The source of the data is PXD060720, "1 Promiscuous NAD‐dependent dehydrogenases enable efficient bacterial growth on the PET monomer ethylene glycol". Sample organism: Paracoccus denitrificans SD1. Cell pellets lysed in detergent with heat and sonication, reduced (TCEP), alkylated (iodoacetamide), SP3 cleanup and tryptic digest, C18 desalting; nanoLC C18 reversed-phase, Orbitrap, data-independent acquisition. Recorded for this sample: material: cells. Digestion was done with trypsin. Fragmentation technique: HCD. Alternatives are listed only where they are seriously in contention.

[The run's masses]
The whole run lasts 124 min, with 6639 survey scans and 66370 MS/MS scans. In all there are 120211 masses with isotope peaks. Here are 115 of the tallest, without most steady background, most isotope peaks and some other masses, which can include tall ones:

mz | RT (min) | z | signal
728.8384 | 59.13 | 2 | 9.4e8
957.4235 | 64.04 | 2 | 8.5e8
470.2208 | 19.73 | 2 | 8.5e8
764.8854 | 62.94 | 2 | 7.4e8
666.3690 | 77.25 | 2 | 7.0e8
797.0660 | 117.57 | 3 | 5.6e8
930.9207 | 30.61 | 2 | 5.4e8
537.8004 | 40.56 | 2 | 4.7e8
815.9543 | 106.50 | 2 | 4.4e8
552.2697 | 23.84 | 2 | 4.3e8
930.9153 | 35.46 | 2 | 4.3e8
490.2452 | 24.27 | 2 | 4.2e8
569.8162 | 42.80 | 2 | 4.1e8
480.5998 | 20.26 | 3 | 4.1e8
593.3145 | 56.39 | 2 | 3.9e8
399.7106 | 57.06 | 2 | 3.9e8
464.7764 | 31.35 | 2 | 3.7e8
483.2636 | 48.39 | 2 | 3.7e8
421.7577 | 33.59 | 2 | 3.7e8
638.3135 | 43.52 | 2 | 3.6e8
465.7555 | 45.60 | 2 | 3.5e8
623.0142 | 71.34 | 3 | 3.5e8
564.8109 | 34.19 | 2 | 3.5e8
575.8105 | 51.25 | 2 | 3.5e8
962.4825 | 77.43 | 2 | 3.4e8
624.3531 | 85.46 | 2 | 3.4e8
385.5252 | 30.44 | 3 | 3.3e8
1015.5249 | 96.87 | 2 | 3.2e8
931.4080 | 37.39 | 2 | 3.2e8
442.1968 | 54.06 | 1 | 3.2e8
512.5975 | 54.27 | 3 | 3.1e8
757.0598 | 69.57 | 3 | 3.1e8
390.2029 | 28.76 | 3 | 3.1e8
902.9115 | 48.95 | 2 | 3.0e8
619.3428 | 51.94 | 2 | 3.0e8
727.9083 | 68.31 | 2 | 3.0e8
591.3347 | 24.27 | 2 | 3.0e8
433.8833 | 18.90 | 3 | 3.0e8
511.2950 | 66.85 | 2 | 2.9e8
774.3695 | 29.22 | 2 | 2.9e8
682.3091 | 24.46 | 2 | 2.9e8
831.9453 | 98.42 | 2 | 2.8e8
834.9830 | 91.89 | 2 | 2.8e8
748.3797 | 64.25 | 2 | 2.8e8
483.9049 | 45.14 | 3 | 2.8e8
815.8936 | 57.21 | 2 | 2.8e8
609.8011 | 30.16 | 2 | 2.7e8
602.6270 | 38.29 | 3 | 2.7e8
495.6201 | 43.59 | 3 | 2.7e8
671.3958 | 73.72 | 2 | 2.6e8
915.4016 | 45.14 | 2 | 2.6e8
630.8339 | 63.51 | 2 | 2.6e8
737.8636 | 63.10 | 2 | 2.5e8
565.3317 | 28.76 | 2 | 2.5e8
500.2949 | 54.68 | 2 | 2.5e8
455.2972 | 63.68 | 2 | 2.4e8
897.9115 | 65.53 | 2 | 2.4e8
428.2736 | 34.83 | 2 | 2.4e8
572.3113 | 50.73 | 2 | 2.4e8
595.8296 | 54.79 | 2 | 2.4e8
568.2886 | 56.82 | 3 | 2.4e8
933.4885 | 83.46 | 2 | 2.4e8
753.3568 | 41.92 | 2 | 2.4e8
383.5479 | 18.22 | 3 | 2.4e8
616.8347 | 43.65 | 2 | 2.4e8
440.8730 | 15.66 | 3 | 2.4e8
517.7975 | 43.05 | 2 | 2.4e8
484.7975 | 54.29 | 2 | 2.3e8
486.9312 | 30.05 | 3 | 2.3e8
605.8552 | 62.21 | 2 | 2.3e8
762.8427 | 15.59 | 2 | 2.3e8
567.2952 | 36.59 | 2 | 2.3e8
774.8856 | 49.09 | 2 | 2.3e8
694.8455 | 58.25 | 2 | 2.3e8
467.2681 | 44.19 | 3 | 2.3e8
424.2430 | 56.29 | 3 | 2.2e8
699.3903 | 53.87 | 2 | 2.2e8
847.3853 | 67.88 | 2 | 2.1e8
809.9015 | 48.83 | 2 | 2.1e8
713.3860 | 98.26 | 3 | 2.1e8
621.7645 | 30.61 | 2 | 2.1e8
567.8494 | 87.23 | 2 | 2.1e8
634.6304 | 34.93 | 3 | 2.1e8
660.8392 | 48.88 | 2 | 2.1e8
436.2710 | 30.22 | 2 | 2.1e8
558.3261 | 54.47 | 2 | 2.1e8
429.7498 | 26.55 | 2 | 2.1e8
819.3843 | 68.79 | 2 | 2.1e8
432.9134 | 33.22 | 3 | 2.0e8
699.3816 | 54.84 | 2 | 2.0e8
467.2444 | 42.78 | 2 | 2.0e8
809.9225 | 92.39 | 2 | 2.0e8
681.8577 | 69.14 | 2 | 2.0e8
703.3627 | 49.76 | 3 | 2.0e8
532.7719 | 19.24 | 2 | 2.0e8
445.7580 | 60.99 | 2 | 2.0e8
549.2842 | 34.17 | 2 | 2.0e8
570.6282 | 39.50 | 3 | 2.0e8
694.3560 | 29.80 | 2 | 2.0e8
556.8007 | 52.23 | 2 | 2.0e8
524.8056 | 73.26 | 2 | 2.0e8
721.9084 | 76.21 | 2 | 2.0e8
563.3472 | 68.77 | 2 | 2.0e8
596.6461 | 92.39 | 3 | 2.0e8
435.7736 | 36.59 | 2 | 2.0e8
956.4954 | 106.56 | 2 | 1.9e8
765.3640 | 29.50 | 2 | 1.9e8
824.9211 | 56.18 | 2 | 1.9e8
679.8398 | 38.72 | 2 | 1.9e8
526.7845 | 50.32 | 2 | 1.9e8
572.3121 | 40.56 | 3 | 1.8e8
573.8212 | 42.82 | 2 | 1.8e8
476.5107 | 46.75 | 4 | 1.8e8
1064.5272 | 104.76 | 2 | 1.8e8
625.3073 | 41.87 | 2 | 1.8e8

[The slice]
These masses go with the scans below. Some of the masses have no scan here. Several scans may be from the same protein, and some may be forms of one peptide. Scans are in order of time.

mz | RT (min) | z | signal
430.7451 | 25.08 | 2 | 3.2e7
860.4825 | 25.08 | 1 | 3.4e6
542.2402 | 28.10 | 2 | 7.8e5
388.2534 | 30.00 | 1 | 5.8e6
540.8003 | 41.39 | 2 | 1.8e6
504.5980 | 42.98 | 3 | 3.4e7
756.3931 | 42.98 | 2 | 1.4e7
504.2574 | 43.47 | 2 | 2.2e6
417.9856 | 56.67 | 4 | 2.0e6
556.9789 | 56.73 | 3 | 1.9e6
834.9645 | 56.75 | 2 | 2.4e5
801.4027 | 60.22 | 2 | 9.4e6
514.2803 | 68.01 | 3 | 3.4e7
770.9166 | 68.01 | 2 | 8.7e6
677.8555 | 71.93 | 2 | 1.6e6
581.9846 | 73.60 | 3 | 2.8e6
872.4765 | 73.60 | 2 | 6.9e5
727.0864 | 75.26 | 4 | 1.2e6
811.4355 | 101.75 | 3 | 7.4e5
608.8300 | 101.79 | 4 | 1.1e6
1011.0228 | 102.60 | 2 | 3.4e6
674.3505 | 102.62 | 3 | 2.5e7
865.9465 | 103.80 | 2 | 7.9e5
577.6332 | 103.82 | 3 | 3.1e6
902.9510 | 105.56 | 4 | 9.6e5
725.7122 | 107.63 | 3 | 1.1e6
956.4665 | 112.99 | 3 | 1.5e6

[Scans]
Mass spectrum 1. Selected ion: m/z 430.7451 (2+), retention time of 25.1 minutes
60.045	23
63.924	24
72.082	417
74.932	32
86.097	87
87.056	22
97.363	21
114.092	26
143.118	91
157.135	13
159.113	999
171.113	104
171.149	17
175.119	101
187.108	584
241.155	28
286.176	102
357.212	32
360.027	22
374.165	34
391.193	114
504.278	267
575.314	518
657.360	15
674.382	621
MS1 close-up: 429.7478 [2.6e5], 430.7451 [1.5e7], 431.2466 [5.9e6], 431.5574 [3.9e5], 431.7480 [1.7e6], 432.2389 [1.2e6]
Interpreted peaks:
  175.12 y1 +R
  391.19 y3 +SE
  504.28 y4 +L
  575.31 y5 +A
  674.38 y6 +V
  187.11 b2 +SV
  286.18 b3 +V
  357.21 b4 +A
  374.17 y3-17
  657.36 y6-17
  60.05 a1
  159.11 a2
  143.12 VA-28 internal
  171.11 VA internal
  72.08 imm V
  86.10 imm L/I
Best candidate: SVVALSER 99%
Source protein: ATP-dependent carboxylate-amine ligase domain protein, ATP-grasp (Pden_3552, A1B7X8)

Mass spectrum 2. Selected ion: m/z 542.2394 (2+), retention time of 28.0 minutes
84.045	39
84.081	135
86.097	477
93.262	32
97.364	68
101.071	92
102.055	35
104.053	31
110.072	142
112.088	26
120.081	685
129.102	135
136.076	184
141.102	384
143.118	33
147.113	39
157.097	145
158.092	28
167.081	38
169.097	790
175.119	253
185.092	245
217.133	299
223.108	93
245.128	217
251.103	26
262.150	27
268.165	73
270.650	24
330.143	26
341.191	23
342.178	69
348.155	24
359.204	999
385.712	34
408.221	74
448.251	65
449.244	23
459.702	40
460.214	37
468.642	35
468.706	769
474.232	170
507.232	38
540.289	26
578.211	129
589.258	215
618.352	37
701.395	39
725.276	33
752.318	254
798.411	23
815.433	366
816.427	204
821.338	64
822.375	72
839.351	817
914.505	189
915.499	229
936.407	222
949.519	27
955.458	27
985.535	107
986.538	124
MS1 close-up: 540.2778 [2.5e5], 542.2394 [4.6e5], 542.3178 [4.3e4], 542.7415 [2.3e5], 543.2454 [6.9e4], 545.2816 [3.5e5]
Interpreted peaks:
  175.12 y1 +R
  262.15 y2 +S
  359.20 y3 +P
  474.23 y4 +D
  589.26 y5 +D
  752.32 y6 +Y
  839.35 y7 +S
  936.41 y8 +P
  468.71 y8^2
  245.13 b2 +FP
  725.28 b6
  158.09 y1-17
  341.19 y3-18
  342.18 y3-17
  821.34 y7-18
  459.70 y8-18^2
  217.13 a2
  157.10 PS-28 internal
  167.08 PS-18 internal
  185.09 PS internal
  223.11 SY-28 internal
  251.10 SY internal
  330.14 PSY-18 internal
  348.16 PSY internal
  578.21 PSYDD internal
  112.09 imm R-17
  120.08 imm F
  136.08 imm Y
Best candidate: FPSYDDPSR 99%
Source protein: Putative transcriptional regulator, XRE family (Pden_1093, A1B107)

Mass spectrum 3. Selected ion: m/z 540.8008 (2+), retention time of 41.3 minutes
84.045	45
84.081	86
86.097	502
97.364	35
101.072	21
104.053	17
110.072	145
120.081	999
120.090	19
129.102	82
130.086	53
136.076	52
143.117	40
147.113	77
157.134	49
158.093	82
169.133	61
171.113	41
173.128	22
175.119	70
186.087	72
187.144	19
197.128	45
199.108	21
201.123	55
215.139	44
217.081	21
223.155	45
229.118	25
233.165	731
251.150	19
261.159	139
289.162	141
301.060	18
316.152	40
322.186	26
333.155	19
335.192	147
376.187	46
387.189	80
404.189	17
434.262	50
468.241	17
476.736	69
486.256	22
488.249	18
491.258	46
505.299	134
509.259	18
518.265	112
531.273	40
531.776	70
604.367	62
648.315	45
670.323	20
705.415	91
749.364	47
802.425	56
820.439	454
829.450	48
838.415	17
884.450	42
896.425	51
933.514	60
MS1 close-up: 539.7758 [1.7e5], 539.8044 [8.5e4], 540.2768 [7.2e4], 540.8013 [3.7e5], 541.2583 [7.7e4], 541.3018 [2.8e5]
Interpreted peaks:
  147.11 y1 +K
  335.19 y3 +ST
  434.26 y4 +V
  505.30 y5 +A
  604.37 y6 +V
  705.42 y7 +T
  820.44 y8 +D
  261.16 b2 +FL
  376.19 b3 +D
  129.10 y1-18
  130.09 y1-17
  802.43 y8-18
  233.17 a2
  143.12 VA-28 internal
  171.11 VA internal
  173.13 TV-28 internal
  201.12 TV internal
  217.08 DT internal
  229.12 LD internal
  316.15 DTV internal
  387.19 DTVA internal
  84.08 imm K-17
  86.10 imm L/I
  120.08 imm F
Best candidate: FLDTVAVSTK 99%
Source protein: Putative transcriptional regulator, XRE family (Pden_1093, A1B107)

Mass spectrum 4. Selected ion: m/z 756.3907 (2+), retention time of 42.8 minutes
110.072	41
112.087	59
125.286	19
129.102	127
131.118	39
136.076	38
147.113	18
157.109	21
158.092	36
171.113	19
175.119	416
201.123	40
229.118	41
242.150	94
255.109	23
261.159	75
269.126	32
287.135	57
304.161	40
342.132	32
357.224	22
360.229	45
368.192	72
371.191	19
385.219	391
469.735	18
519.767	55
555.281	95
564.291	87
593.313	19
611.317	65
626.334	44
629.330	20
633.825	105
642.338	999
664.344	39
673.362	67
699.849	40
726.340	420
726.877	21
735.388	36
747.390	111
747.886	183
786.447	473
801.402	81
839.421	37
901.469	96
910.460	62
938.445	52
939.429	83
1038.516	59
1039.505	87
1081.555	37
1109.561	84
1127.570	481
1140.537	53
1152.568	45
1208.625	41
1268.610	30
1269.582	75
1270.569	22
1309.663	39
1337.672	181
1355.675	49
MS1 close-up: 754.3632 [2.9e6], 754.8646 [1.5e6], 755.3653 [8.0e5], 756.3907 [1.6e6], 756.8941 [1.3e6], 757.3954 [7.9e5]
Interpreted peaks:
  175.12 y1 +R
  304.16 y2 +E
  673.36 y6
  786.45 y7 +L
  901.47 y8 +D
  1127.57 y10 +PE
  564.29 y10^2
  642.34 y11^2 +R
  699.85 y12^2 +D
  229.12 b2 +ID
  385.22 b3 +R
  611.32 b5 +PE
  726.34 b6 +D
  839.42 b7 +L
  910.46 b8 +A
  1038.52 b9 +Q
  519.77 b9^2
  1109.56 b10 +A
  555.28 b10^2
  1208.63 b11 +V
  1337.67 b12 +E
  157.11 y1-18
  158.09 y1-17
  287.14 y2-17
  633.83 y11-17^2
  368.19 b3-17
  201.12 a2
  357.22 a3
  1081.56 a10
  747.39 prec-18^2
  747.89 prec-17^2
  171.11 AV internal
  342.13 PED internal
  112.09 imm R-17
Best candidate: IDRPEDLAQAVER 99%
Source protein: ATP-dependent carboxylate-amine ligase domain protein, ATP-grasp (Pden_3552, A1B7X8)

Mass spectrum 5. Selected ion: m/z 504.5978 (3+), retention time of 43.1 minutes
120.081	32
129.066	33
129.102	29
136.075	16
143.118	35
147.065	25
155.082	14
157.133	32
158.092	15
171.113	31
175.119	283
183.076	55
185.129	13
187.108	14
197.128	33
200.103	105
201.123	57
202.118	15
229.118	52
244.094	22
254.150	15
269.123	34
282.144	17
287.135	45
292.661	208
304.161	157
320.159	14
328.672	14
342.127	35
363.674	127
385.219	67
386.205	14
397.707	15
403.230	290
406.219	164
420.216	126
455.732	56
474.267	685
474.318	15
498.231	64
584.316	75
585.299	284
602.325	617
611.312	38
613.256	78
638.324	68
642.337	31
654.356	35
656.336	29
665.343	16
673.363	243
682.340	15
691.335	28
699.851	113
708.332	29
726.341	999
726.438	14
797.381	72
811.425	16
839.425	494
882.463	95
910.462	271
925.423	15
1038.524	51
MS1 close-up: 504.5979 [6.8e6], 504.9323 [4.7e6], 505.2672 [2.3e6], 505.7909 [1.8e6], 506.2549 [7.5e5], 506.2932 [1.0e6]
The same neutral mass as scan 4, in a different charge state and at about the same time. Recurring here: that scan's b7, b8, b9, y1, y2, y6, y11^2 and y12^2.
Interpreted peaks:
  175.12 y1 +R
  304.16 y2 +E
  403.23 y3 +V
  202.12 y3^2
  474.27 y4 +A
  602.33 y5 +Q
  673.36 y6 +A
  642.34 y11^2
  699.85 y12^2 +D
  229.12 b2 +ID
  385.22 b3 +R
  611.31 b5 +PE
  726.34 b6 +D
  363.67 b6^2
  839.43 b7 +L
  420.22 b7^2
  910.46 b8 +A
  455.73 b8^2
  1038.52 b9 +Q
  158.09 y1-17
  287.14 y2-17
  386.21 y3-17
  584.32 y5-18
  585.30 y5-17
  292.66 y5-18^2
  656.34 y6-17
  328.67 y6-17^2
  691.34 y12-17^2
  708.33 b6-18
  201.12 a2
  811.43 a7
  882.46 a8
  143.12 AV-28 internal
  157.13 LA-28 internal
  171.11 AV internal
  185.13 LA internal
  200.10 AQ internal
  342.13 PED internal
  498.23 DRPE internal
Best candidate: IDRPEDLAQAVER 99%
Source protein: ATP-dependent carboxylate-amine ligase domain protein, ATP-grasp (Pden_3552, A1B7X8)

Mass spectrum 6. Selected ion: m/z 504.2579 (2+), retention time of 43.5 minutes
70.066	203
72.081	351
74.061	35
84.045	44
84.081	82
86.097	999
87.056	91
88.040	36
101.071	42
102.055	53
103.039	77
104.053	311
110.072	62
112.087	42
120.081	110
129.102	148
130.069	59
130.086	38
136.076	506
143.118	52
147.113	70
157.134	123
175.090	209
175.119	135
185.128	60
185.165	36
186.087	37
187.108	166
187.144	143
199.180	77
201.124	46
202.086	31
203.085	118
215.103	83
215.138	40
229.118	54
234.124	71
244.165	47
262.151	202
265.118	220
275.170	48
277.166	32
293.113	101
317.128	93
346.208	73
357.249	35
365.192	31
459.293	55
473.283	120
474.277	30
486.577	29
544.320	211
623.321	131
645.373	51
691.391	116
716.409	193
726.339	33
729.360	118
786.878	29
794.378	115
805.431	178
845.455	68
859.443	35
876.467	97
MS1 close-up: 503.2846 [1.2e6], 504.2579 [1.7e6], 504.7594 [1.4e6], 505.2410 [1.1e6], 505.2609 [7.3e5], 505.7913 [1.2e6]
Interpreted peaks:
  175.12 y1 +R
  473.28 y4 +ANL
  544.32 y5 +A
  691.39 y6 +F
  805.43 y7 +N
  876.47 y8 +A
  203.09 b2 +MA
  317.13 b3 +N
  859.44 y8-17
  175.09 a2
  86.10 imm L/I
  87.06 imm N
  104.05 imm M
  112.09 imm R-17
  120.08 imm F
Best candidate: MANFAANLR 99%
Source protein: Putative transcriptional regulator, XRE family (Pden_1093, A1B107)
Probably mixed in: YEAWLAGAK, charge 2, m/z 504.76; its peaks: y1 147.11, y3 275.17, b2 293.11, y4 346.21, y5 459.29, y6 645.37, y7 716.41, y8 845.46

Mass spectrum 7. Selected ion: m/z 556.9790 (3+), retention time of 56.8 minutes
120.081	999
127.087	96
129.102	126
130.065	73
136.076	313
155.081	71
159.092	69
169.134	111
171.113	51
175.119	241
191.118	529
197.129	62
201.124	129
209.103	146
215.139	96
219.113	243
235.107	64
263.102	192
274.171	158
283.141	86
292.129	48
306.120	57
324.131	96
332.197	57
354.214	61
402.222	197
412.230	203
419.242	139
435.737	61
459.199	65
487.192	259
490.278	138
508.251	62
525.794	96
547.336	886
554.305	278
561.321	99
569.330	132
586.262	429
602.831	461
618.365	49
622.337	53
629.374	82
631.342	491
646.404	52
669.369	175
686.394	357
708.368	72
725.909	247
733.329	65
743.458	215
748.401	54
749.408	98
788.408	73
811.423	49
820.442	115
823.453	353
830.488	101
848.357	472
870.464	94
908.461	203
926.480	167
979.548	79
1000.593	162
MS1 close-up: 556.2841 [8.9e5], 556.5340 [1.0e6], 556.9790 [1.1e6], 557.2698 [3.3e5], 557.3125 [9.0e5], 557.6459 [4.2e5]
Interpreted peaks:
  547.34 y4
  274.17 y4^2
  646.40 y5 +V
  743.46 y6 +P
  830.49 y7 +S
  1000.59 y9 +GL
  569.33 y10^2 +H
  669.37 y12^2 +AE
  725.91 y13^2 +L
  219.11 b2 +AF
  332.20 b3 +L
  926.48 b9
  129.10 y1-18
  629.37 y5-17
  908.46 b9-18
  191.12 a2
  120.08 imm F
Best candidate: AFLAEHGLSPVPFRK 99%
Source protein: ATP-dependent carboxylate-amine ligase domain protein, ATP-grasp (Pden_3552, A1B7X8)
Probably mixed in: HADYVFDIGPGAGVHGGQVVAR, charge 4, m/z 556.28; its peaks: y1 175.12, b2 209.10, b3 324.13, b4 487.19, b5 586.26, y7 686.39, b6 733.33, y8 823.45, b7 848.36, y10 979.55

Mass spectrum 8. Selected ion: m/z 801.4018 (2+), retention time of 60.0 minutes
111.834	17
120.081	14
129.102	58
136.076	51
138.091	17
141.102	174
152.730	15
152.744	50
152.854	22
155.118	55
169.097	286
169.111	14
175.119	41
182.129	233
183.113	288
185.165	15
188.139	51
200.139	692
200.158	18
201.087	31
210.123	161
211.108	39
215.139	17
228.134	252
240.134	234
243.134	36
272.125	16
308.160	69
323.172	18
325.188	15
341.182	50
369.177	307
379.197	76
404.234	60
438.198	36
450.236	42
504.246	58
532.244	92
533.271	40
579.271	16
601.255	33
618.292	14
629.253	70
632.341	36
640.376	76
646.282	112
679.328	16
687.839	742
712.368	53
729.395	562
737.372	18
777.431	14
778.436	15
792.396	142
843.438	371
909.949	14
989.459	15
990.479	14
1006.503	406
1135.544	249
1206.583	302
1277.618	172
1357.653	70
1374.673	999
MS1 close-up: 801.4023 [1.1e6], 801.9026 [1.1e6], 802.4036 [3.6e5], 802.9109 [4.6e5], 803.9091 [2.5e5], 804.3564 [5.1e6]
Interpreted peaks: none made
Best candidate: unidentified

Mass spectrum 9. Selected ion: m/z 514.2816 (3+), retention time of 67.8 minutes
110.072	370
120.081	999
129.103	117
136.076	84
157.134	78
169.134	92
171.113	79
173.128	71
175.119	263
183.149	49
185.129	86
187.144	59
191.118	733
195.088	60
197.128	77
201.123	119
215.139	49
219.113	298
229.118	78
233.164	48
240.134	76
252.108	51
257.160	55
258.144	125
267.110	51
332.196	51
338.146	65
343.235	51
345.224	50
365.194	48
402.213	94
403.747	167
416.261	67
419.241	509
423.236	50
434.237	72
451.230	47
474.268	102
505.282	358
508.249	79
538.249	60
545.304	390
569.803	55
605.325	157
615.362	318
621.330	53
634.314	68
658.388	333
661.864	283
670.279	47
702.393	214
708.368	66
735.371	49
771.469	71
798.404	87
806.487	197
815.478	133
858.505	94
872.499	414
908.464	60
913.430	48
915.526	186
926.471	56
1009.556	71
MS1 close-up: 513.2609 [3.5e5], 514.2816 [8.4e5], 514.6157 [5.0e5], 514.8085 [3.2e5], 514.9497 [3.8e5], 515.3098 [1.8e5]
Against scan 7, this peptide measures about 128.09 Da lighter. The peaks in common include that scan's b2, b3 and b9. Moved by the same mass, divided by the ion's charge: that scan's y4 to 419.24 (y3 here), y6 to 615.36 (y5 here), y7 to 702.39 (y6 here), y9 to 872.50 (y8 here), y10^2 to 505.28 (y9^2 here).
Interpreted peaks:
  175.12 y1 +R
  419.24 y3 +PF
  615.36 y5 +PV
  702.39 y6 +S
  815.48 y7 +L
  872.50 y8 +G
  1009.56 y9 +H
  505.28 y9^2
  569.80 y10^2 +E
  605.33 y11^2 +A
  661.86 y12^2 +L
  219.11 b2 +AF
  332.20 b3 +L
  926.47 b9
  402.21 y3-17
  908.46 b9-18
  191.12 a2
  157.13 LA-28 internal
  169.13 PV-28 internal
  171.11 GL internal
  173.13 LS-28 internal
  185.13 LA internal
  195.09 HG internal
  197.13 PV internal
  201.12 LS internal
  240.13 GLS-18 internal
  258.14 GLS internal
  267.11 EH internal
  338.15 AEH internal
  451.23 LAEH internal
  110.07 imm H
  120.08 imm F
Best candidate: AFLAEHGLSPVPFR 99%
Source protein: ATP-dependent carboxylate-amine ligase domain protein, ATP-grasp (Pden_3552, A1B7X8)

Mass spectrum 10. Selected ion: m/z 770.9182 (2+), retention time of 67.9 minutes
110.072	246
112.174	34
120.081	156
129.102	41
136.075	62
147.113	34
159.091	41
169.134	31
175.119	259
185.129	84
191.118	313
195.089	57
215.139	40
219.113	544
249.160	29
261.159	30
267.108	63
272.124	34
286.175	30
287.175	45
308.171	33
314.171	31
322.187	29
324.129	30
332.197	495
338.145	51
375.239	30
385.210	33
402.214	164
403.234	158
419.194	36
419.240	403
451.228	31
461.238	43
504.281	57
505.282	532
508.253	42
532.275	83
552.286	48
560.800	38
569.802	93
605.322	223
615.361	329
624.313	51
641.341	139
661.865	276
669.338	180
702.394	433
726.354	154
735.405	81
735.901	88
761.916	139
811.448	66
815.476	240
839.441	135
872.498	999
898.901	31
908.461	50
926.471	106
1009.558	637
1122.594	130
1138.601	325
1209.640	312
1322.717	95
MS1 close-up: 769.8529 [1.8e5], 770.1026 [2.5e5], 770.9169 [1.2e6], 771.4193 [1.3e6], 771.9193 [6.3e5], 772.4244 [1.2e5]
Same neutral mass as scan 9, at another charge and at about the same time. Recurring here: that scan's y6, y7, y8, y9, y9^2, y10^2, y11^2 and y12^2.
Interpreted peaks:
  175.12 y1 +R
  322.19 y2 +F
  419.24 y3 +P
  615.36 y5 +PV
  702.39 y6 +S
  815.48 y7 +L
  872.50 y8 +G
  1009.56 y9 +H
  505.28 y9^2
  1138.60 y10 +E
  569.80 y10^2
  1209.64 y11 +A
  605.32 y11^2
  1322.72 y12 +L
  661.87 y12^2
  735.41 y13^2 +F
  219.11 b2 +AF
  332.20 b3 +L
  403.23 b4 +A
  532.28 b5 +E
  669.34 b6 +H
  726.35 b7 +G
  839.44 b8 +L
  926.47 b9 +S
  1122.59 b11 +PV
  402.21 y3-17
  560.80 y10-18^2
  908.46 b9-18
  191.12 a2
  375.24 a4
  504.28 a5
  641.34 a6
  811.45 a8
  761.92 prec-18^2
  185.13 LA internal
  195.09 HG internal
  261.16 FL internal
  267.11 EH internal
  308.17 HGL internal
  314.17 LAE internal
  324.13 EHG internal
  338.15 AEH internal
  451.23 LAEH internal
  461.24 FLAE internal
  110.07 imm H
  120.08 imm F
  735.90 y13^2 M+1
Best candidate: AFLAEHGLSPVPFR 99%
Source protein: ATP-dependent carboxylate-amine ligase domain protein, ATP-grasp (Pden_3552, A1B7X8)

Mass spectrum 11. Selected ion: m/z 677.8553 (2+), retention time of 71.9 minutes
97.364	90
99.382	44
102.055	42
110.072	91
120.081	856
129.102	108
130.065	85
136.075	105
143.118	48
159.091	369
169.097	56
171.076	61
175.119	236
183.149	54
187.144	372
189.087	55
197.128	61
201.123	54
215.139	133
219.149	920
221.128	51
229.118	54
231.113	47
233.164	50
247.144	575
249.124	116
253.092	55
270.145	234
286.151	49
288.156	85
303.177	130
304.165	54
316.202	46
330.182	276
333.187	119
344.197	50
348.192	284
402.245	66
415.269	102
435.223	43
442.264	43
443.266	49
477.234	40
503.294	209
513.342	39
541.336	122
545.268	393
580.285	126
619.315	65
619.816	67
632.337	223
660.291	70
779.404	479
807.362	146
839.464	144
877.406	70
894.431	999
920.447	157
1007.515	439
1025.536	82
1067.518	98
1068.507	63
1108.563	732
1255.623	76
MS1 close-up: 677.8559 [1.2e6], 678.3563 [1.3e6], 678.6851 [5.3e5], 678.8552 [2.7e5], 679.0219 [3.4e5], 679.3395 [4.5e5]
Interpreted peaks:
  175.12 y1 +R
  303.18 y2 +Q
  402.25 y3 +V
  503.29 y4 +T
  632.34 y5 +E
  779.40 y6 +F
  894.43 y7 +D
  1007.52 y8 +I
  1108.56 y9 +T
  1255.62 y10 +F
  247.14 b2 +VF
  348.19 b3 +T
  286.15 y2-17
  877.41 y7-17
  619.32 y10-18^2
  330.18 b3-18
  443.27 b4-18
  219.15 a2
  187.14 TI-28 internal
  197.13 TI-18 internal
  201.12 TV internal
  215.14 TI internal
  221.13 FT-28 internal
  229.12 ID internal
  231.11 FT-18 internal
  249.12 FT internal
  477.23 FTID internal
  102.06 imm E
  120.08 imm F
  619.82 y10-18^2 M+1
Best candidate: VFTIDFETVQR 99%
Source protein: Putative transcriptional regulator, XRE family (Pden_1093, A1B107)

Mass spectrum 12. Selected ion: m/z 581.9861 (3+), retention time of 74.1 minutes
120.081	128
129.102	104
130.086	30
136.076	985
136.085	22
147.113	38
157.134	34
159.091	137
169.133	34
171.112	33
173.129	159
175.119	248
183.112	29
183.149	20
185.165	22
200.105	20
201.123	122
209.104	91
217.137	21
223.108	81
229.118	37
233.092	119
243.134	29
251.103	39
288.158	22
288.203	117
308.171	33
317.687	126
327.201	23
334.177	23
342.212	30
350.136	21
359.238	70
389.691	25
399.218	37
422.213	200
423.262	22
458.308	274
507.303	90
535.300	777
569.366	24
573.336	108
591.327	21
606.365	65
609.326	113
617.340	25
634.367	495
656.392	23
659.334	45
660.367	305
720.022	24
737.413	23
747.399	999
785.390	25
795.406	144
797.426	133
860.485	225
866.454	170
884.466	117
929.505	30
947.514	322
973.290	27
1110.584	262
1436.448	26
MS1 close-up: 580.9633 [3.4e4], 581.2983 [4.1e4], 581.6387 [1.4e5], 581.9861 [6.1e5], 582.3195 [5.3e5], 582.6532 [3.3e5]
Interpreted peaks:
  175.12 y1 +R
  288.20 y2 +I
  359.24 y3 +A
  458.31 y4 +V
  573.34 y5 +D
  660.37 y6 +S
  747.40 y7 +S
  860.49 y8 +I
  947.51 y9 +S
  1110.58 y10 +Y
  209.10 b2 +HA
  308.17 b3 +V
  422.21 b4 +N
  535.30 b5 +L
  634.37 b6 +V
  317.69 b6^2
  797.43 b7 +Y
  399.22 b7^2
  884.47 b8 +S
  342.21 y3-17
  929.51 y9-18
  617.34 b6-17
  866.45 b8-18
  507.30 a5
  171.11 AV internal
  173.13 SI-28 internal
  183.11 SI-18 internal
  201.12 SI internal
  223.11 YS-28 internal
  233.09 YS-18 internal
  251.10 YS internal
  288.16 SIS internal
  327.20 VNL internal
  136.08 imm Y
Best candidate: HAVNLVYSISSDVAIR 99%
Source protein: ATP-dependent carboxylate-amine ligase domain protein, ATP-grasp (Pden_3552, A1B7X8)

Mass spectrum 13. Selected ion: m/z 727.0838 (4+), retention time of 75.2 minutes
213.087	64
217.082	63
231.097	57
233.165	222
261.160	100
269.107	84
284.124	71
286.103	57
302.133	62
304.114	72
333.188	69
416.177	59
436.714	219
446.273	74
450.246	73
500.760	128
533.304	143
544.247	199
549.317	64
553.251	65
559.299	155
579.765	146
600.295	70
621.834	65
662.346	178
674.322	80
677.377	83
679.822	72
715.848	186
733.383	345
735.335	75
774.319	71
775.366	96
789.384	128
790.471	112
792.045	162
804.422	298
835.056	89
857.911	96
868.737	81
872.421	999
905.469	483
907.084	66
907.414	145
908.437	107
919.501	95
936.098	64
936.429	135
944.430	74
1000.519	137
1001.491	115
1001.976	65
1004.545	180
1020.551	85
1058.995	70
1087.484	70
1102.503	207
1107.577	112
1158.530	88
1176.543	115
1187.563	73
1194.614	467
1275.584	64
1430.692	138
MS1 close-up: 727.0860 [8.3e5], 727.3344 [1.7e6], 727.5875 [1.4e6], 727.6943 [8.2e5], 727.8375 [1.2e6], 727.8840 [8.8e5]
Interpreted peaks:
  559.30 y5
  674.32 y6 +D
  775.37 y7 +T
  872.42 y8 +P
  436.71 y8^2
  1000.52 y9 +K
  500.76 y9^2
  1430.69 y13
  715.85 y13^2
  789.38 y14^2 +F
  857.91 y15^2 +H
  908.44 y16^2 +T
  1001.49 y17^2 +W
  1059.00 y18^2 +D
  1102.50 y19^2 +S
  735.34 y19^3
  1187.56 y21^2 +GL
  792.05 y21^3
  835.06 y22^3 +E
  868.74 y23^3 +T
  907.08 y24^3 +D
  936.10 y25^3 +S
  302.13 b3 +VSD
  284.12 b3-18
  213.09 TE-18 internal
  217.08 DT internal
  231.10 TE internal
  286.10 SDT-18 internal
  304.11 SDT internal
  416.18 TDAQ internal
  907.41 y24^3 M+1
  936.43 y25^3 M+1
Best candidate: VSDTEGLSDWTHFPCMVKPTDAQGQR 90%
Source protein: ATP-dependent carboxylate-amine ligase domain protein, ATP-grasp (Pden_3552, A1B7X8)

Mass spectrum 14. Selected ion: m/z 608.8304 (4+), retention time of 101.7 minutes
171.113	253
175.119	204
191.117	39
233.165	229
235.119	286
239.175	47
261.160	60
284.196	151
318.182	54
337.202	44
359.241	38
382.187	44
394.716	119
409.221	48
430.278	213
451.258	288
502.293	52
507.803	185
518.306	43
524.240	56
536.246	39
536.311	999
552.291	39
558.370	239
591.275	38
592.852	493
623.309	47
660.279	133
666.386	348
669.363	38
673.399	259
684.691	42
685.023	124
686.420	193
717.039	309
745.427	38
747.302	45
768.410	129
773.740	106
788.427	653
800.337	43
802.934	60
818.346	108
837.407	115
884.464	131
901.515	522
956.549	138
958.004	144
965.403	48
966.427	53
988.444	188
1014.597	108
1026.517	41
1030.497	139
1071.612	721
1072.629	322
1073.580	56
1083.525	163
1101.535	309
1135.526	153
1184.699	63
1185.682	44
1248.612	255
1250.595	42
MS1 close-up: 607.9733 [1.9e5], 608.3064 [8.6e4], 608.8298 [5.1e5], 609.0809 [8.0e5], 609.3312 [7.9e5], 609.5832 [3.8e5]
Interpreted peaks:
  175.12 y1 +R
  359.24 y3 +AL
  430.28 y4 +A
  558.37 y5 +K
  673.40 y6 +D
  337.20 y6^2
  788.43 y7 +D
  394.72 y7^2
  901.52 y8 +L
  451.26 y8^2
  1014.60 y9 +L
  507.80 y9^2
  1071.61 y10 +G
  536.31 y10^2
  1184.70 y11 +I
  592.85 y11^2
  666.39 y12^2 +F
  745.43 y14^2 +SA
  802.93 y15^2 +D
  884.46 y16^2 +Y
  958.00 y17^2 +F
  1026.52 y18^2 +H
  684.69 y18^3
  717.04 y19^3 +P
  773.74 y21^3 +GL
  171.11 b2 +LG
  284.20 b3 +L
  518.31 b5 +PH
  1030.50 b9
  1101.54 b10 +A
  1248.61 b11 +F
  1083.53 b10-18
  233.17 FI-28 internal
  235.12 PH internal
  261.16 FI internal
  318.18 FIG internal
  382.19 PHF internal
  660.28 PHFYD internal
Best candidate: LGLPHFYDSAFIGLLDDKAALR 99%
Source protein: ATP-dependent carboxylate-amine ligase domain protein, ATP-grasp (Pden_3552, A1B7X8)

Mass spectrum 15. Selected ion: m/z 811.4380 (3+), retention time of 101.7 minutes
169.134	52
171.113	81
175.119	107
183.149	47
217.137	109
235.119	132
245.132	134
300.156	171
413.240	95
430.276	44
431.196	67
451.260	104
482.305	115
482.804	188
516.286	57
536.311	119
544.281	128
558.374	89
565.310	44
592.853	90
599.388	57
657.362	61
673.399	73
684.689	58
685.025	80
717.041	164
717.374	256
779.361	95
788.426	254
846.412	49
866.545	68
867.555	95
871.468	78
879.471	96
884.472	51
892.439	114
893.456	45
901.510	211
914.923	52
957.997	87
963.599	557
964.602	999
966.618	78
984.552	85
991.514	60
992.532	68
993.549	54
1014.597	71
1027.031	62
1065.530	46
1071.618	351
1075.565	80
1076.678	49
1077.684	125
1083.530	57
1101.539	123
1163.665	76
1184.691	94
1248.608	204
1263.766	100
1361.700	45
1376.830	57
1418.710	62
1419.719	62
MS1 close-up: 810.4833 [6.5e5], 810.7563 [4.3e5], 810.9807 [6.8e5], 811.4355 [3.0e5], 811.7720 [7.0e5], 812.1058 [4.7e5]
The same neutral mass as scan 14, in a different charge state and at about the same time. Shared peaks include that scan's y9, y10, y10^2, y11, y11^2, y16^2, y17^2 and y19^3.
Interpreted peaks:
  175.12 y1 +R
  430.28 y4 +AAL
  558.37 y5 +K
  673.40 y6 +D
  788.43 y7 +D
  901.51 y8 +L
  451.26 y8^2
  1014.60 y9 +L
  1071.62 y10 +G
  536.31 y10^2
  1184.69 y11 +I
  592.85 y11^2
  884.47 y16^2
  958.00 y17^2 +F
  717.04 y19^3 +PH
  171.11 b2 +LG
  1101.54 b10
  1248.61 b11 +F
  1361.70 b12 +I
  1418.71 b13 +G
  1083.53 b10-18
  717.37 y19^3 M+1
  1419.72 b13 M+1
Best candidate: LGLPHFYDSAFIGLLDDKAALR 99%
Source protein: ATP-dependent carboxylate-amine ligase domain protein, ATP-grasp (Pden_3552, A1B7X8)
Probably mixed in: IMLGELPPGLPLTLR, charge 2, m/z 810.48; its peaks: b2 245.13, b5 544.28, y5 599.39, b6 657.36, y8 866.55, y9 963.60, y10 1076.68

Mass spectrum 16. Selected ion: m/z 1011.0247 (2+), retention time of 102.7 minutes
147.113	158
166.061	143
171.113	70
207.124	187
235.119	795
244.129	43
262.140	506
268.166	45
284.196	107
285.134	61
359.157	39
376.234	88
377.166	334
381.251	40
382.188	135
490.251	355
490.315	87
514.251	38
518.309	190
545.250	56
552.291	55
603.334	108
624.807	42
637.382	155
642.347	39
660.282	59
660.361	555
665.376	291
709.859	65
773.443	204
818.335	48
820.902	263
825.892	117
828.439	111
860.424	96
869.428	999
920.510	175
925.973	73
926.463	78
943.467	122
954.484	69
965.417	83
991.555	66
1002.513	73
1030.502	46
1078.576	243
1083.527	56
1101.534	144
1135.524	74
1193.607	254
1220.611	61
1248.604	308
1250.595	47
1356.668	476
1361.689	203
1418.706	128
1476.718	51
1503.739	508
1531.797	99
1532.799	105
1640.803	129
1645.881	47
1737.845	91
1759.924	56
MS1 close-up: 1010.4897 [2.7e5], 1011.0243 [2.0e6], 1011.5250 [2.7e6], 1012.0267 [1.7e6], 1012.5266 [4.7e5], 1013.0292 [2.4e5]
Compared with scan 15, this peptide measures about 411.26 Da lighter. Shared peaks include scan 15's b2, b10, b11, b12 and b13. Moved by the same mass: that scan's y5 to 147.11 (y1 here), y6 to 262.14 (y2 here), y7 to 377.17 (y3 here), y8 to 490.25 (y4 here), y9 to 603.33 (y5 here).
Interpreted peaks:
  147.11 y1 +K
  262.14 y2 +D
  377.17 y3 +D
  490.25 y4 +L
  603.33 y5 +L
  660.36 y6 +G
  773.44 y7 +I
  920.51 y8 +F
  991.56 y9 +A
  1078.58 y10 +S
  1193.61 y11 +D
  1356.67 y12 +Y
  1503.74 y13 +F
  1640.80 y14 +H
  820.90 y14^2
  1737.85 y15 +P
  869.43 y15^2
  925.97 y16^2 +L
  954.48 y17^2 +G
  171.11 b2 +LG
  284.20 b3 +L
  381.25 b4 +P
  518.31 b5 +H
  665.38 b6 +F
  828.44 b7 +Y
  943.47 b8 +D
  1030.50 b9 +S
  1101.53 b10 +A
  1248.60 b11 +F
  624.81 b11^2
  1361.69 b12 +I
  1418.71 b13 +G
  709.86 b13^2
  1531.80 b14 +L
  244.13 y2-18
  359.16 y3-18
  642.35 y6-18
  860.42 y15-18^2
  1083.53 b10-18
  490.32 a5
  637.38 a6
  1220.61 a11
  1002.51 prec-17^2
  207.12 PH-28 internal
  235.12 PH internal
  268.17 GLP internal
  285.13 HF internal
  382.19 PHF internal
  545.25 PHFY internal
  660.28 PHFYD internal
  1532.80 b14 M+1
Best candidate: LGLPHFYDSAFIGLLDDK 99%
Source protein: ATP-dependent carboxylate-amine ligase domain protein, ATP-grasp (Pden_3552, A1B7X8)

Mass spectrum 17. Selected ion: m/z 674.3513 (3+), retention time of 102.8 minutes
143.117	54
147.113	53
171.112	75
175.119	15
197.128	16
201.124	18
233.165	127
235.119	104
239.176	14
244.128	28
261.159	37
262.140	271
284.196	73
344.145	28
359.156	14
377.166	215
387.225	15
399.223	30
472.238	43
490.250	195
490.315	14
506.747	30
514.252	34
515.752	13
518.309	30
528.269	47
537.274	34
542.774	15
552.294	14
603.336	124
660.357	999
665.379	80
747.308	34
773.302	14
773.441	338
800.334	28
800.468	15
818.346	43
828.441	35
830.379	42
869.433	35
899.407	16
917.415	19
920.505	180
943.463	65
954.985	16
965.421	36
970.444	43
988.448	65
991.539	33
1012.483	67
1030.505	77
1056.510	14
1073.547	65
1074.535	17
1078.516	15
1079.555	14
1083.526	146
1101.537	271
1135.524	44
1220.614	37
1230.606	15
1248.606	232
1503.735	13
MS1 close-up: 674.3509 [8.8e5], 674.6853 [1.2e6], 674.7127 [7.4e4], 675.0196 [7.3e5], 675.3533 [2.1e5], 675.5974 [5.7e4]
The same neutral mass as scan 16, in a different charge state and at about the same time. The peaks in common include scan 16's y4, y5, y6, y7, y8, y9, y13 and y15^2.
Interpreted peaks:
  147.11 y1 +K
  262.14 y2 +D
  377.17 y3 +D
  490.25 y4 +L
  603.34 y5 +L
  660.36 y6 +G
  773.44 y7 +I
  387.23 y7^2
  920.51 y8 +F
  991.54 y9 +A
  1503.74 y13
  869.43 y15^2 +PH
  171.11 b2 +LG
  284.20 b3 +L
  518.31 b5 +PH
  665.38 b6 +F
  828.44 b7 +Y
  943.46 b8 +D
  472.24 b8^2
  1030.51 b9 +S
  515.75 b9^2
  1101.54 b10 +A
  1248.61 b11 +F
  244.13 y2-18
  359.16 y3-18
  1012.48 b9-18
  506.75 b9-18^2
  1083.53 b10-18
  1230.61 b11-18
  143.12 a2
  490.32 a5
  1073.55 a10
  1220.61 a11
  233.17 FI-28 internal
  235.12 PH internal
  261.16 FI internal
  344.15 LDD internal
  399.22 GLLD internal
  747.31 PHFYDS internal
Best candidate: LGLPHFYDSAFIGLLDDK 99%
Source protein: ATP-dependent carboxylate-amine ligase domain protein, ATP-grasp (Pden_3552, A1B7X8)

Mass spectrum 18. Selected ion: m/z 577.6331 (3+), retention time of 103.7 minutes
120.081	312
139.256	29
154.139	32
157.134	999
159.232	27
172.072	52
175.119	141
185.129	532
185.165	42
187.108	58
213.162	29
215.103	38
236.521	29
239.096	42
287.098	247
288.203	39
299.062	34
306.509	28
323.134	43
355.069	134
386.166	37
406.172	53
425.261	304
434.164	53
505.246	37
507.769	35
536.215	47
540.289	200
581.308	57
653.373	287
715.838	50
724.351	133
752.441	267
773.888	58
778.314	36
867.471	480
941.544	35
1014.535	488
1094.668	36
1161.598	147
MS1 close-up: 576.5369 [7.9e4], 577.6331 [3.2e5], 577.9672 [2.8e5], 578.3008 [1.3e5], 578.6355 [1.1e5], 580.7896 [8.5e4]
Interpreted peaks:
  175.12 y1 +R
  288.20 y2 +L
  425.26 y3 +H
  540.29 y4 +D
  653.37 y5 +L
  752.44 y6 +V
  867.47 y7 +D
  1014.54 y8 +F
  507.77 y8^2
  1161.60 y9 +F
  581.31 y9^2
  724.35 y12^2 +DGN
  773.89 y13^2 +V
  185.13 b2 +AL
  715.84 y12-17^2
  157.13 a2
  172.07 GN internal
  185.17 LV-28 internal
  187.11 VD-28 internal
  213.16 LV internal
  215.10 VD internal
  287.10 DGN internal
  386.17 VDGN internal
  434.16 DGNF internal
  120.08 imm F
Best candidate: ALVDGNFFDVLDHLR 99%
Source protein: Putative transcriptional regulator, XRE family (Pden_1093, A1B107)

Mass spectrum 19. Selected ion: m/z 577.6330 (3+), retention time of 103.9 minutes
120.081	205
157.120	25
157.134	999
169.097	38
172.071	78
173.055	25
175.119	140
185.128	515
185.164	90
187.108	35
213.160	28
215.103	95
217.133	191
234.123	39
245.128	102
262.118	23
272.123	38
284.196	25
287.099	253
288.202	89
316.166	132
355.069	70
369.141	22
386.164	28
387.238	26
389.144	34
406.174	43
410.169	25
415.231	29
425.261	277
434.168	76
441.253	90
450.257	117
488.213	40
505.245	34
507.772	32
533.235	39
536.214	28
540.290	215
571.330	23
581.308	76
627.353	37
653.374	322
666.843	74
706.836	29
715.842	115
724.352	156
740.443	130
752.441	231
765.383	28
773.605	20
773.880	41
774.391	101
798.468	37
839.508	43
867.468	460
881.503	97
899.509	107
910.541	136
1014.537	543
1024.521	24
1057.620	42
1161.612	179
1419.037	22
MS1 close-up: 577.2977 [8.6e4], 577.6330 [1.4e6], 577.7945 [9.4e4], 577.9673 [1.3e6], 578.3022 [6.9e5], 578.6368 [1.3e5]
Same precursor as scan 18 and at about the same time. Shared peaks include scan 18's y6, y7, y8, y8^2, y9, y9^2, y12^2 and y13^2.
Interpreted peaks:
  175.12 y1 +R
  288.20 y2 +L
  425.26 y3 +H
  540.29 y4 +D
  653.37 y5 +L
  752.44 y6 +V
  867.47 y7 +D
  1014.54 y8 +F
  507.77 y8^2
  1161.61 y9 +F
  581.31 y9^2
  666.84 y11^2 +GN
  724.35 y12^2 +D
  773.88 y13^2 +V
  185.13 b2 +AL
  284.20 b3 +V
  715.84 y12-17^2
  157.13 a2
  172.07 GN internal
  173.06 DG internal
  185.16 LV-28 internal
  187.11 VD-28 internal
  213.16 LV internal
  215.10 VD internal
  234.12 NF-28 internal
  262.12 NF internal
  272.12 VDG internal
  287.10 DGN internal
  386.16 VDGN internal
  410.17 FFD internal
  434.17 DGNF internal
  120.08 imm F
Best candidate: ALVDGNFFDVLDHLR 99%
Source protein: Putative transcriptional regulator, XRE family (Pden_1093, A1B107)

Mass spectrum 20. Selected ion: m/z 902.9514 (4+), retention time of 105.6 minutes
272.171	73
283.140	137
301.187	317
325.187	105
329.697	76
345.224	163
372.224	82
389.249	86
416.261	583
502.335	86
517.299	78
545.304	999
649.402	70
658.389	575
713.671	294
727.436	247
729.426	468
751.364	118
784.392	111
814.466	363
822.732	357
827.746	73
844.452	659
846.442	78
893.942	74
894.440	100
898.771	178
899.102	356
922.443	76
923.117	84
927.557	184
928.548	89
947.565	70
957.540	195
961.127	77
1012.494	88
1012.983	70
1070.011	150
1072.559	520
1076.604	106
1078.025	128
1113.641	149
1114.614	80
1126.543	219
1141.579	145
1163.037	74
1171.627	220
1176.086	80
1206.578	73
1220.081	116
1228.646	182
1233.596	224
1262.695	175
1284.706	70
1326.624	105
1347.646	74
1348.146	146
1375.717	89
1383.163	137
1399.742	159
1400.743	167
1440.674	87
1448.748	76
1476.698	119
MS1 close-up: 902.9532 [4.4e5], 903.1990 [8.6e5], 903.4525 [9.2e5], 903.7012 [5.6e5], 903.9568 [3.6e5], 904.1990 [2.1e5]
Interpreted peaks:
  345.22 y3 +VAR
  416.26 y4 +A
  545.30 y5 +E
  658.39 y6 +L
  329.70 y6^2
  729.43 y7 +A
  844.45 y8 +D
  957.54 y9 +L
  1072.56 y10 +D
  1171.63 y11 +V
  1284.71 y12 +I
  1399.74 y13 +D
  1163.04 b23^2
  1326.62 b26^2 +IVD
  1383.16 b27^2 +L
  922.44 b27^3
  1440.67 b28^2 +D
  1400.74 y13 M+1
Best candidate: VIGCAPGKGEP[+15.9949]GQAFCDVVEHVDIVDLDALEAVAR 25%; else VIGCAP[+15.9949]GKGEPGQAFCDVVEHVDIVDLDALEAVAR 10%
Source protein: ATP-dependent carboxylate-amine ligase domain protein, ATP-grasp (Pden_3552, A1B7X8), if the peptide is right

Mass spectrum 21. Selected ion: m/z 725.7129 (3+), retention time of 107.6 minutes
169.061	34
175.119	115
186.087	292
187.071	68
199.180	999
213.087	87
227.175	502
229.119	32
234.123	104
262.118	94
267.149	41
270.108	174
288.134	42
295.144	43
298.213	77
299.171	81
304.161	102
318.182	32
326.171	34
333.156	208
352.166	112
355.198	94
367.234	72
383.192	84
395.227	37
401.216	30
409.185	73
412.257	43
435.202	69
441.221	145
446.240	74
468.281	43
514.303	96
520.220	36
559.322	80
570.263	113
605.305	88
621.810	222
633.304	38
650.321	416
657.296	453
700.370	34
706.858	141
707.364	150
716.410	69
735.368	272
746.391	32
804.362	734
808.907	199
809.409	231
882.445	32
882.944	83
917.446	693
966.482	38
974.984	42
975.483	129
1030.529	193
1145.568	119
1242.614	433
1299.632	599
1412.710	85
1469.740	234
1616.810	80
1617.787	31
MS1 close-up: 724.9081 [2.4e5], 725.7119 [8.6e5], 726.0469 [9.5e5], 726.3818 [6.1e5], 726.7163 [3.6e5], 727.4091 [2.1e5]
Interpreted peaks:
  175.12 y1 +R
  304.16 y2 +E
  441.22 y3 +H
  570.26 y4 +E
  657.30 y5 +S
  804.36 y6 +F
  917.45 y7 +L
  1030.53 y8 +I
  1145.57 y9 +D
  1242.61 y10 +P
  621.81 y10^2
  1299.63 y11 +G
  650.32 y11^2
  1412.71 y12 +L
  706.86 y12^2
  1469.74 y13 +G
  735.37 y13^2
  1616.81 y14 +F
  808.91 y14^2
  882.45 y15^2 +F
  974.98 y17^2 +AN
  227.18 b2 +LI
  298.21 b3 +A
  412.26 b4 +N
  559.32 b5 +F
  395.23 b4-17
  746.39 b7-17
  199.18 a2
  186.09 AN internal
  213.09 PD internal
  229.12 DI internal
  234.12 NF-28 internal
  262.12 NF internal
  267.15 FF-28 internal
  270.11 GPD internal
  295.14 FF internal
  299.17 IAN internal
  318.18 FGL internal
  326.17 PDI internal
  333.16 ANF internal
  352.17 FFG internal
  383.19 LGPD internal
  409.19 NFF internal
  446.24 IANF internal
  707.36 y12^2 M+1
  809.41 y14^2 M+1
Best candidate: LIANFFGLGPDILFSEHER 99%
Source protein: Putative transcriptional regulator, XRE family (Pden_1093, A1B107)

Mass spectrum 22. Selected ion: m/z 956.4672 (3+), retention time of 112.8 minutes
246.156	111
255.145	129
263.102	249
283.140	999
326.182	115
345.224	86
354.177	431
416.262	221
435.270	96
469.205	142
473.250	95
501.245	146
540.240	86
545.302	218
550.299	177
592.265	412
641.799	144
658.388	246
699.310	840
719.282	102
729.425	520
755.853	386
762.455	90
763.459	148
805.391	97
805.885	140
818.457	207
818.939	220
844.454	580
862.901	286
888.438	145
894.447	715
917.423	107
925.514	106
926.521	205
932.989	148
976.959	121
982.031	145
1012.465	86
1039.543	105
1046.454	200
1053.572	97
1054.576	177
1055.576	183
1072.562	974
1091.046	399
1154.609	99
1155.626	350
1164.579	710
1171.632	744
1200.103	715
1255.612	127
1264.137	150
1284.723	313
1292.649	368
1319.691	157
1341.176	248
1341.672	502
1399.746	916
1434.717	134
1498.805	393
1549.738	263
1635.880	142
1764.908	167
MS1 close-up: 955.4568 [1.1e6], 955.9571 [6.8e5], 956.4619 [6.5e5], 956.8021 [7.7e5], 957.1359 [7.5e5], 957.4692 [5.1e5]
Interpreted peaks:
  246.16 y2 +AR
  345.22 y3 +V
  416.26 y4 +A
  545.30 y5 +E
  658.39 y6 +L
  729.43 y7 +A
  844.45 y8 +D
  1072.56 y10 +DL
  1171.63 y11 +V
  1284.72 y12 +I
  1399.75 y13 +D
  1498.81 y14 +V
  1635.88 y15 +H
  1764.91 y16 +E
  982.03 y18^2 +VV
  1039.54 y19^2 +D
  1091.05 y20^2 +C
  1164.58 y21^2 +F
  1200.10 y22^2 +A
  1264.14 y23^2 +Q
  1292.65 y24^2 +G
  1341.18 y25^2 +P
  894.45 y25^3
  469.21 b5
  540.24 b6 +A
  1012.47 b19^2
  1154.61 y11-17
  1255.61 y23-17^2
  283.14 PGQ internal
  354.18 PGQA internal
  501.25 PGQAF internal
  1341.67 y25^2 M+1
Best candidate: GEPGQAFCDVVEHVDIVDLDALEAVAR 90%
Source protein: ATP-dependent carboxylate-amine ligase domain protein, ATP-grasp (Pden_3552, A1B7X8)
Probably mixed in: FDVDDYTQYLVDFIR, charge 2, m/z 954.95; its peaks: b2 263.10, y3 435.27, y4 550.30, y6 762.46, y7 925.51, y8 1053.57

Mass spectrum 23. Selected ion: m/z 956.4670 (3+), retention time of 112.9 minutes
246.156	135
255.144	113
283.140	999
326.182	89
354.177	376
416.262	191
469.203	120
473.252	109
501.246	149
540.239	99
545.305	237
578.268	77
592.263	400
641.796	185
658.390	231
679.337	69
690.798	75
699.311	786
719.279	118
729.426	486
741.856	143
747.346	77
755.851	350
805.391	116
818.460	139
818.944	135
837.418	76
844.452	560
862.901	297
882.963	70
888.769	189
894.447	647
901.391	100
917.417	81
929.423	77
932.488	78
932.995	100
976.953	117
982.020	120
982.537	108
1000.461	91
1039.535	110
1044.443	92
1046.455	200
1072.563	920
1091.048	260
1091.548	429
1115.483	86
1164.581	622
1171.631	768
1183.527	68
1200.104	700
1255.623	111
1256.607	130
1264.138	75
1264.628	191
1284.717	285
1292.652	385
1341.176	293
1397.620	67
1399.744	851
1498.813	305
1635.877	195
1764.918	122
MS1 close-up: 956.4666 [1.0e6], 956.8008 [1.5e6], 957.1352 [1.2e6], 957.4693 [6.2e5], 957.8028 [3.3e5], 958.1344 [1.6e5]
Same precursor as scan 22 and at about the same time. Recurring here: that scan's y19^2, y20^2, y21^2, y22^2, y23^2, y24^2, y25^2 and y25^3.
Interpreted peaks:
  246.16 y2 +AR
  416.26 y4 +AV
  545.31 y5 +E
  658.39 y6 +L
  729.43 y7 +A
  844.45 y8 +D
  1072.56 y10 +DL
  1171.63 y11 +V
  1284.72 y12 +I
  1399.74 y13 +D
  1498.81 y14 +V
  1635.88 y15 +H
  1764.92 y16 +E
  882.96 y16^2
  932.49 y17^2 +V
  982.02 y18^2 +V
  1039.54 y19^2 +D
  1091.05 y20^2 +C
  1164.58 y21^2 +F
  1200.10 y22^2 +A
  1264.14 y23^2 +Q
  1292.65 y24^2 +G
  1341.18 y25^2 +P
  894.45 y25^3
  469.20 b5
  540.24 b6 +A
  1255.62 y23-17^2
  283.14 PGQ internal
  354.18 PGQA internal
  501.25 PGQAF internal
  933.00 y17^2 M+1
  1091.55 y20^2 M+1
  1264.63 y23^2 M+1
Best candidate: GEPGQAFCDVVEHVDIVDLDALEAVAR 90%
Source protein: ATP-dependent carboxylate-amine ligase domain protein, ATP-grasp (Pden_3552, A1B7X8)

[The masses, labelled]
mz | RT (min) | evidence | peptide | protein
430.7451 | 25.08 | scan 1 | SVVALSER | ATP-dependent carboxylate-amine ligase domain protein, ATP-grasp (A1B7X8)
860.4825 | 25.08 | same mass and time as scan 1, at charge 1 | SVVALSER | ATP-dependent carboxylate-amine ligase domain protein, ATP-grasp (A1B7X8)
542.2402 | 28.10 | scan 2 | FPSYDDPSR | Putative transcriptional regulator, XRE family (A1B107)
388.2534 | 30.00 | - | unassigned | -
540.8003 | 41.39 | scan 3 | FLDTVAVSTK | Putative transcriptional regulator, XRE family (A1B107)
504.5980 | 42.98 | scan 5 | IDRPEDLAQAVER | ATP-dependent carboxylate-amine ligase domain protein, ATP-grasp (A1B7X8)
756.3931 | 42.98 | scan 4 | IDRPEDLAQAVER | ATP-dependent carboxylate-amine ligase domain protein, ATP-grasp (A1B7X8)
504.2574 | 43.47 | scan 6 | MANFAANLR | Putative transcriptional regulator, XRE family (A1B107)
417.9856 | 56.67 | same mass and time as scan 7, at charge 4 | AFLAEHGLSPVPFRK | ATP-dependent carboxylate-amine ligase domain protein, ATP-grasp (A1B7X8)
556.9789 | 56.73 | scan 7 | AFLAEHGLSPVPFRK | ATP-dependent carboxylate-amine ligase domain protein, ATP-grasp (A1B7X8)
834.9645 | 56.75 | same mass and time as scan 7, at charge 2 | AFLAEHGLSPVPFRK | ATP-dependent carboxylate-amine ligase domain protein, ATP-grasp (A1B7X8)
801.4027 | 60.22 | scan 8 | unassigned | -
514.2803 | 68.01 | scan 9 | AFLAEHGLSPVPFR | ATP-dependent carboxylate-amine ligase domain protein, ATP-grasp (A1B7X8)
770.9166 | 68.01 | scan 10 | AFLAEHGLSPVPFR | ATP-dependent carboxylate-amine ligase domain protein, ATP-grasp (A1B7X8)
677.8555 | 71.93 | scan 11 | VFTIDFETVQR | Putative transcriptional regulator, XRE family (A1B107)
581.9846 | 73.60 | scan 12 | HAVNLVYSISSDVAIR | ATP-dependent carboxylate-amine ligase domain protein, ATP-grasp (A1B7X8)
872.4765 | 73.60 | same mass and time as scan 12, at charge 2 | HAVNLVYSISSDVAIR | ATP-dependent carboxylate-amine ligase domain protein, ATP-grasp (A1B7X8)
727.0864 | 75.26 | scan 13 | VSDTEGLSDWTHFPCMVKPTDAQGQR | ATP-dependent carboxylate-amine ligase domain protein, ATP-grasp (A1B7X8)
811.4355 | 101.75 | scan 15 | LGLPHFYDSAFIGLLDDKAALR | ATP-dependent carboxylate-amine ligase domain protein, ATP-grasp (A1B7X8)
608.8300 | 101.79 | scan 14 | LGLPHFYDSAFIGLLDDKAALR | ATP-dependent carboxylate-amine ligase domain protein, ATP-grasp (A1B7X8)
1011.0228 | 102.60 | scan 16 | LGLPHFYDSAFIGLLDDK | ATP-dependent carboxylate-amine ligase domain protein, ATP-grasp (A1B7X8)
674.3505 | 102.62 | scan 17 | LGLPHFYDSAFIGLLDDK | ATP-dependent carboxylate-amine ligase domain protein, ATP-grasp (A1B7X8)
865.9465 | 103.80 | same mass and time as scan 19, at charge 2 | ALVDGNFFDVLDHLR | Putative transcriptional regulator, XRE family (A1B107)
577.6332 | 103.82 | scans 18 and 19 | ALVDGNFFDVLDHLR | Putative transcriptional regulator, XRE family (A1B107)
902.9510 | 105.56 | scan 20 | VIGCAPGKGEP[+15.9949]GQAFCDVVEHVDIVDLDALEAVAR (only a guess) | ATP-dependent carboxylate-amine ligase domain protein, ATP-grasp (A1B7X8), if the peptide is right
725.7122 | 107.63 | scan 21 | LIANFFGLGPDILFSEHER | Putative transcriptional regulator, XRE family (A1B107)
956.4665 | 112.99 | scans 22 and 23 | GEPGQAFCDVVEHVDIVDLDALEAVAR | ATP-dependent carboxylate-amine ligase domain protein, ATP-grasp (A1B7X8)

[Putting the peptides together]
- Scans 1, 4, 5, 7, 9, 10, 12, 13, 14, 15, 16, 17, 22 and 23: 9 peptides of ATP-dependent carboxylate-amine ligase domain protein, ATP-grasp (Pden_3552, A1B7X8). These scans cover residues 36-62, 64-150 and 155-167 of its 373 residues. Scan 20 may belong here too.
- Scans 2, 3, 6, 11, 18, 19 and 21: 6 peptides of Putative transcriptional regulator, XRE family (Pden_1093, A1B107). These scans cover residues 14-22, 62-80, 83-97, 105-114, 159-167 and 185-195 of its 280 residues.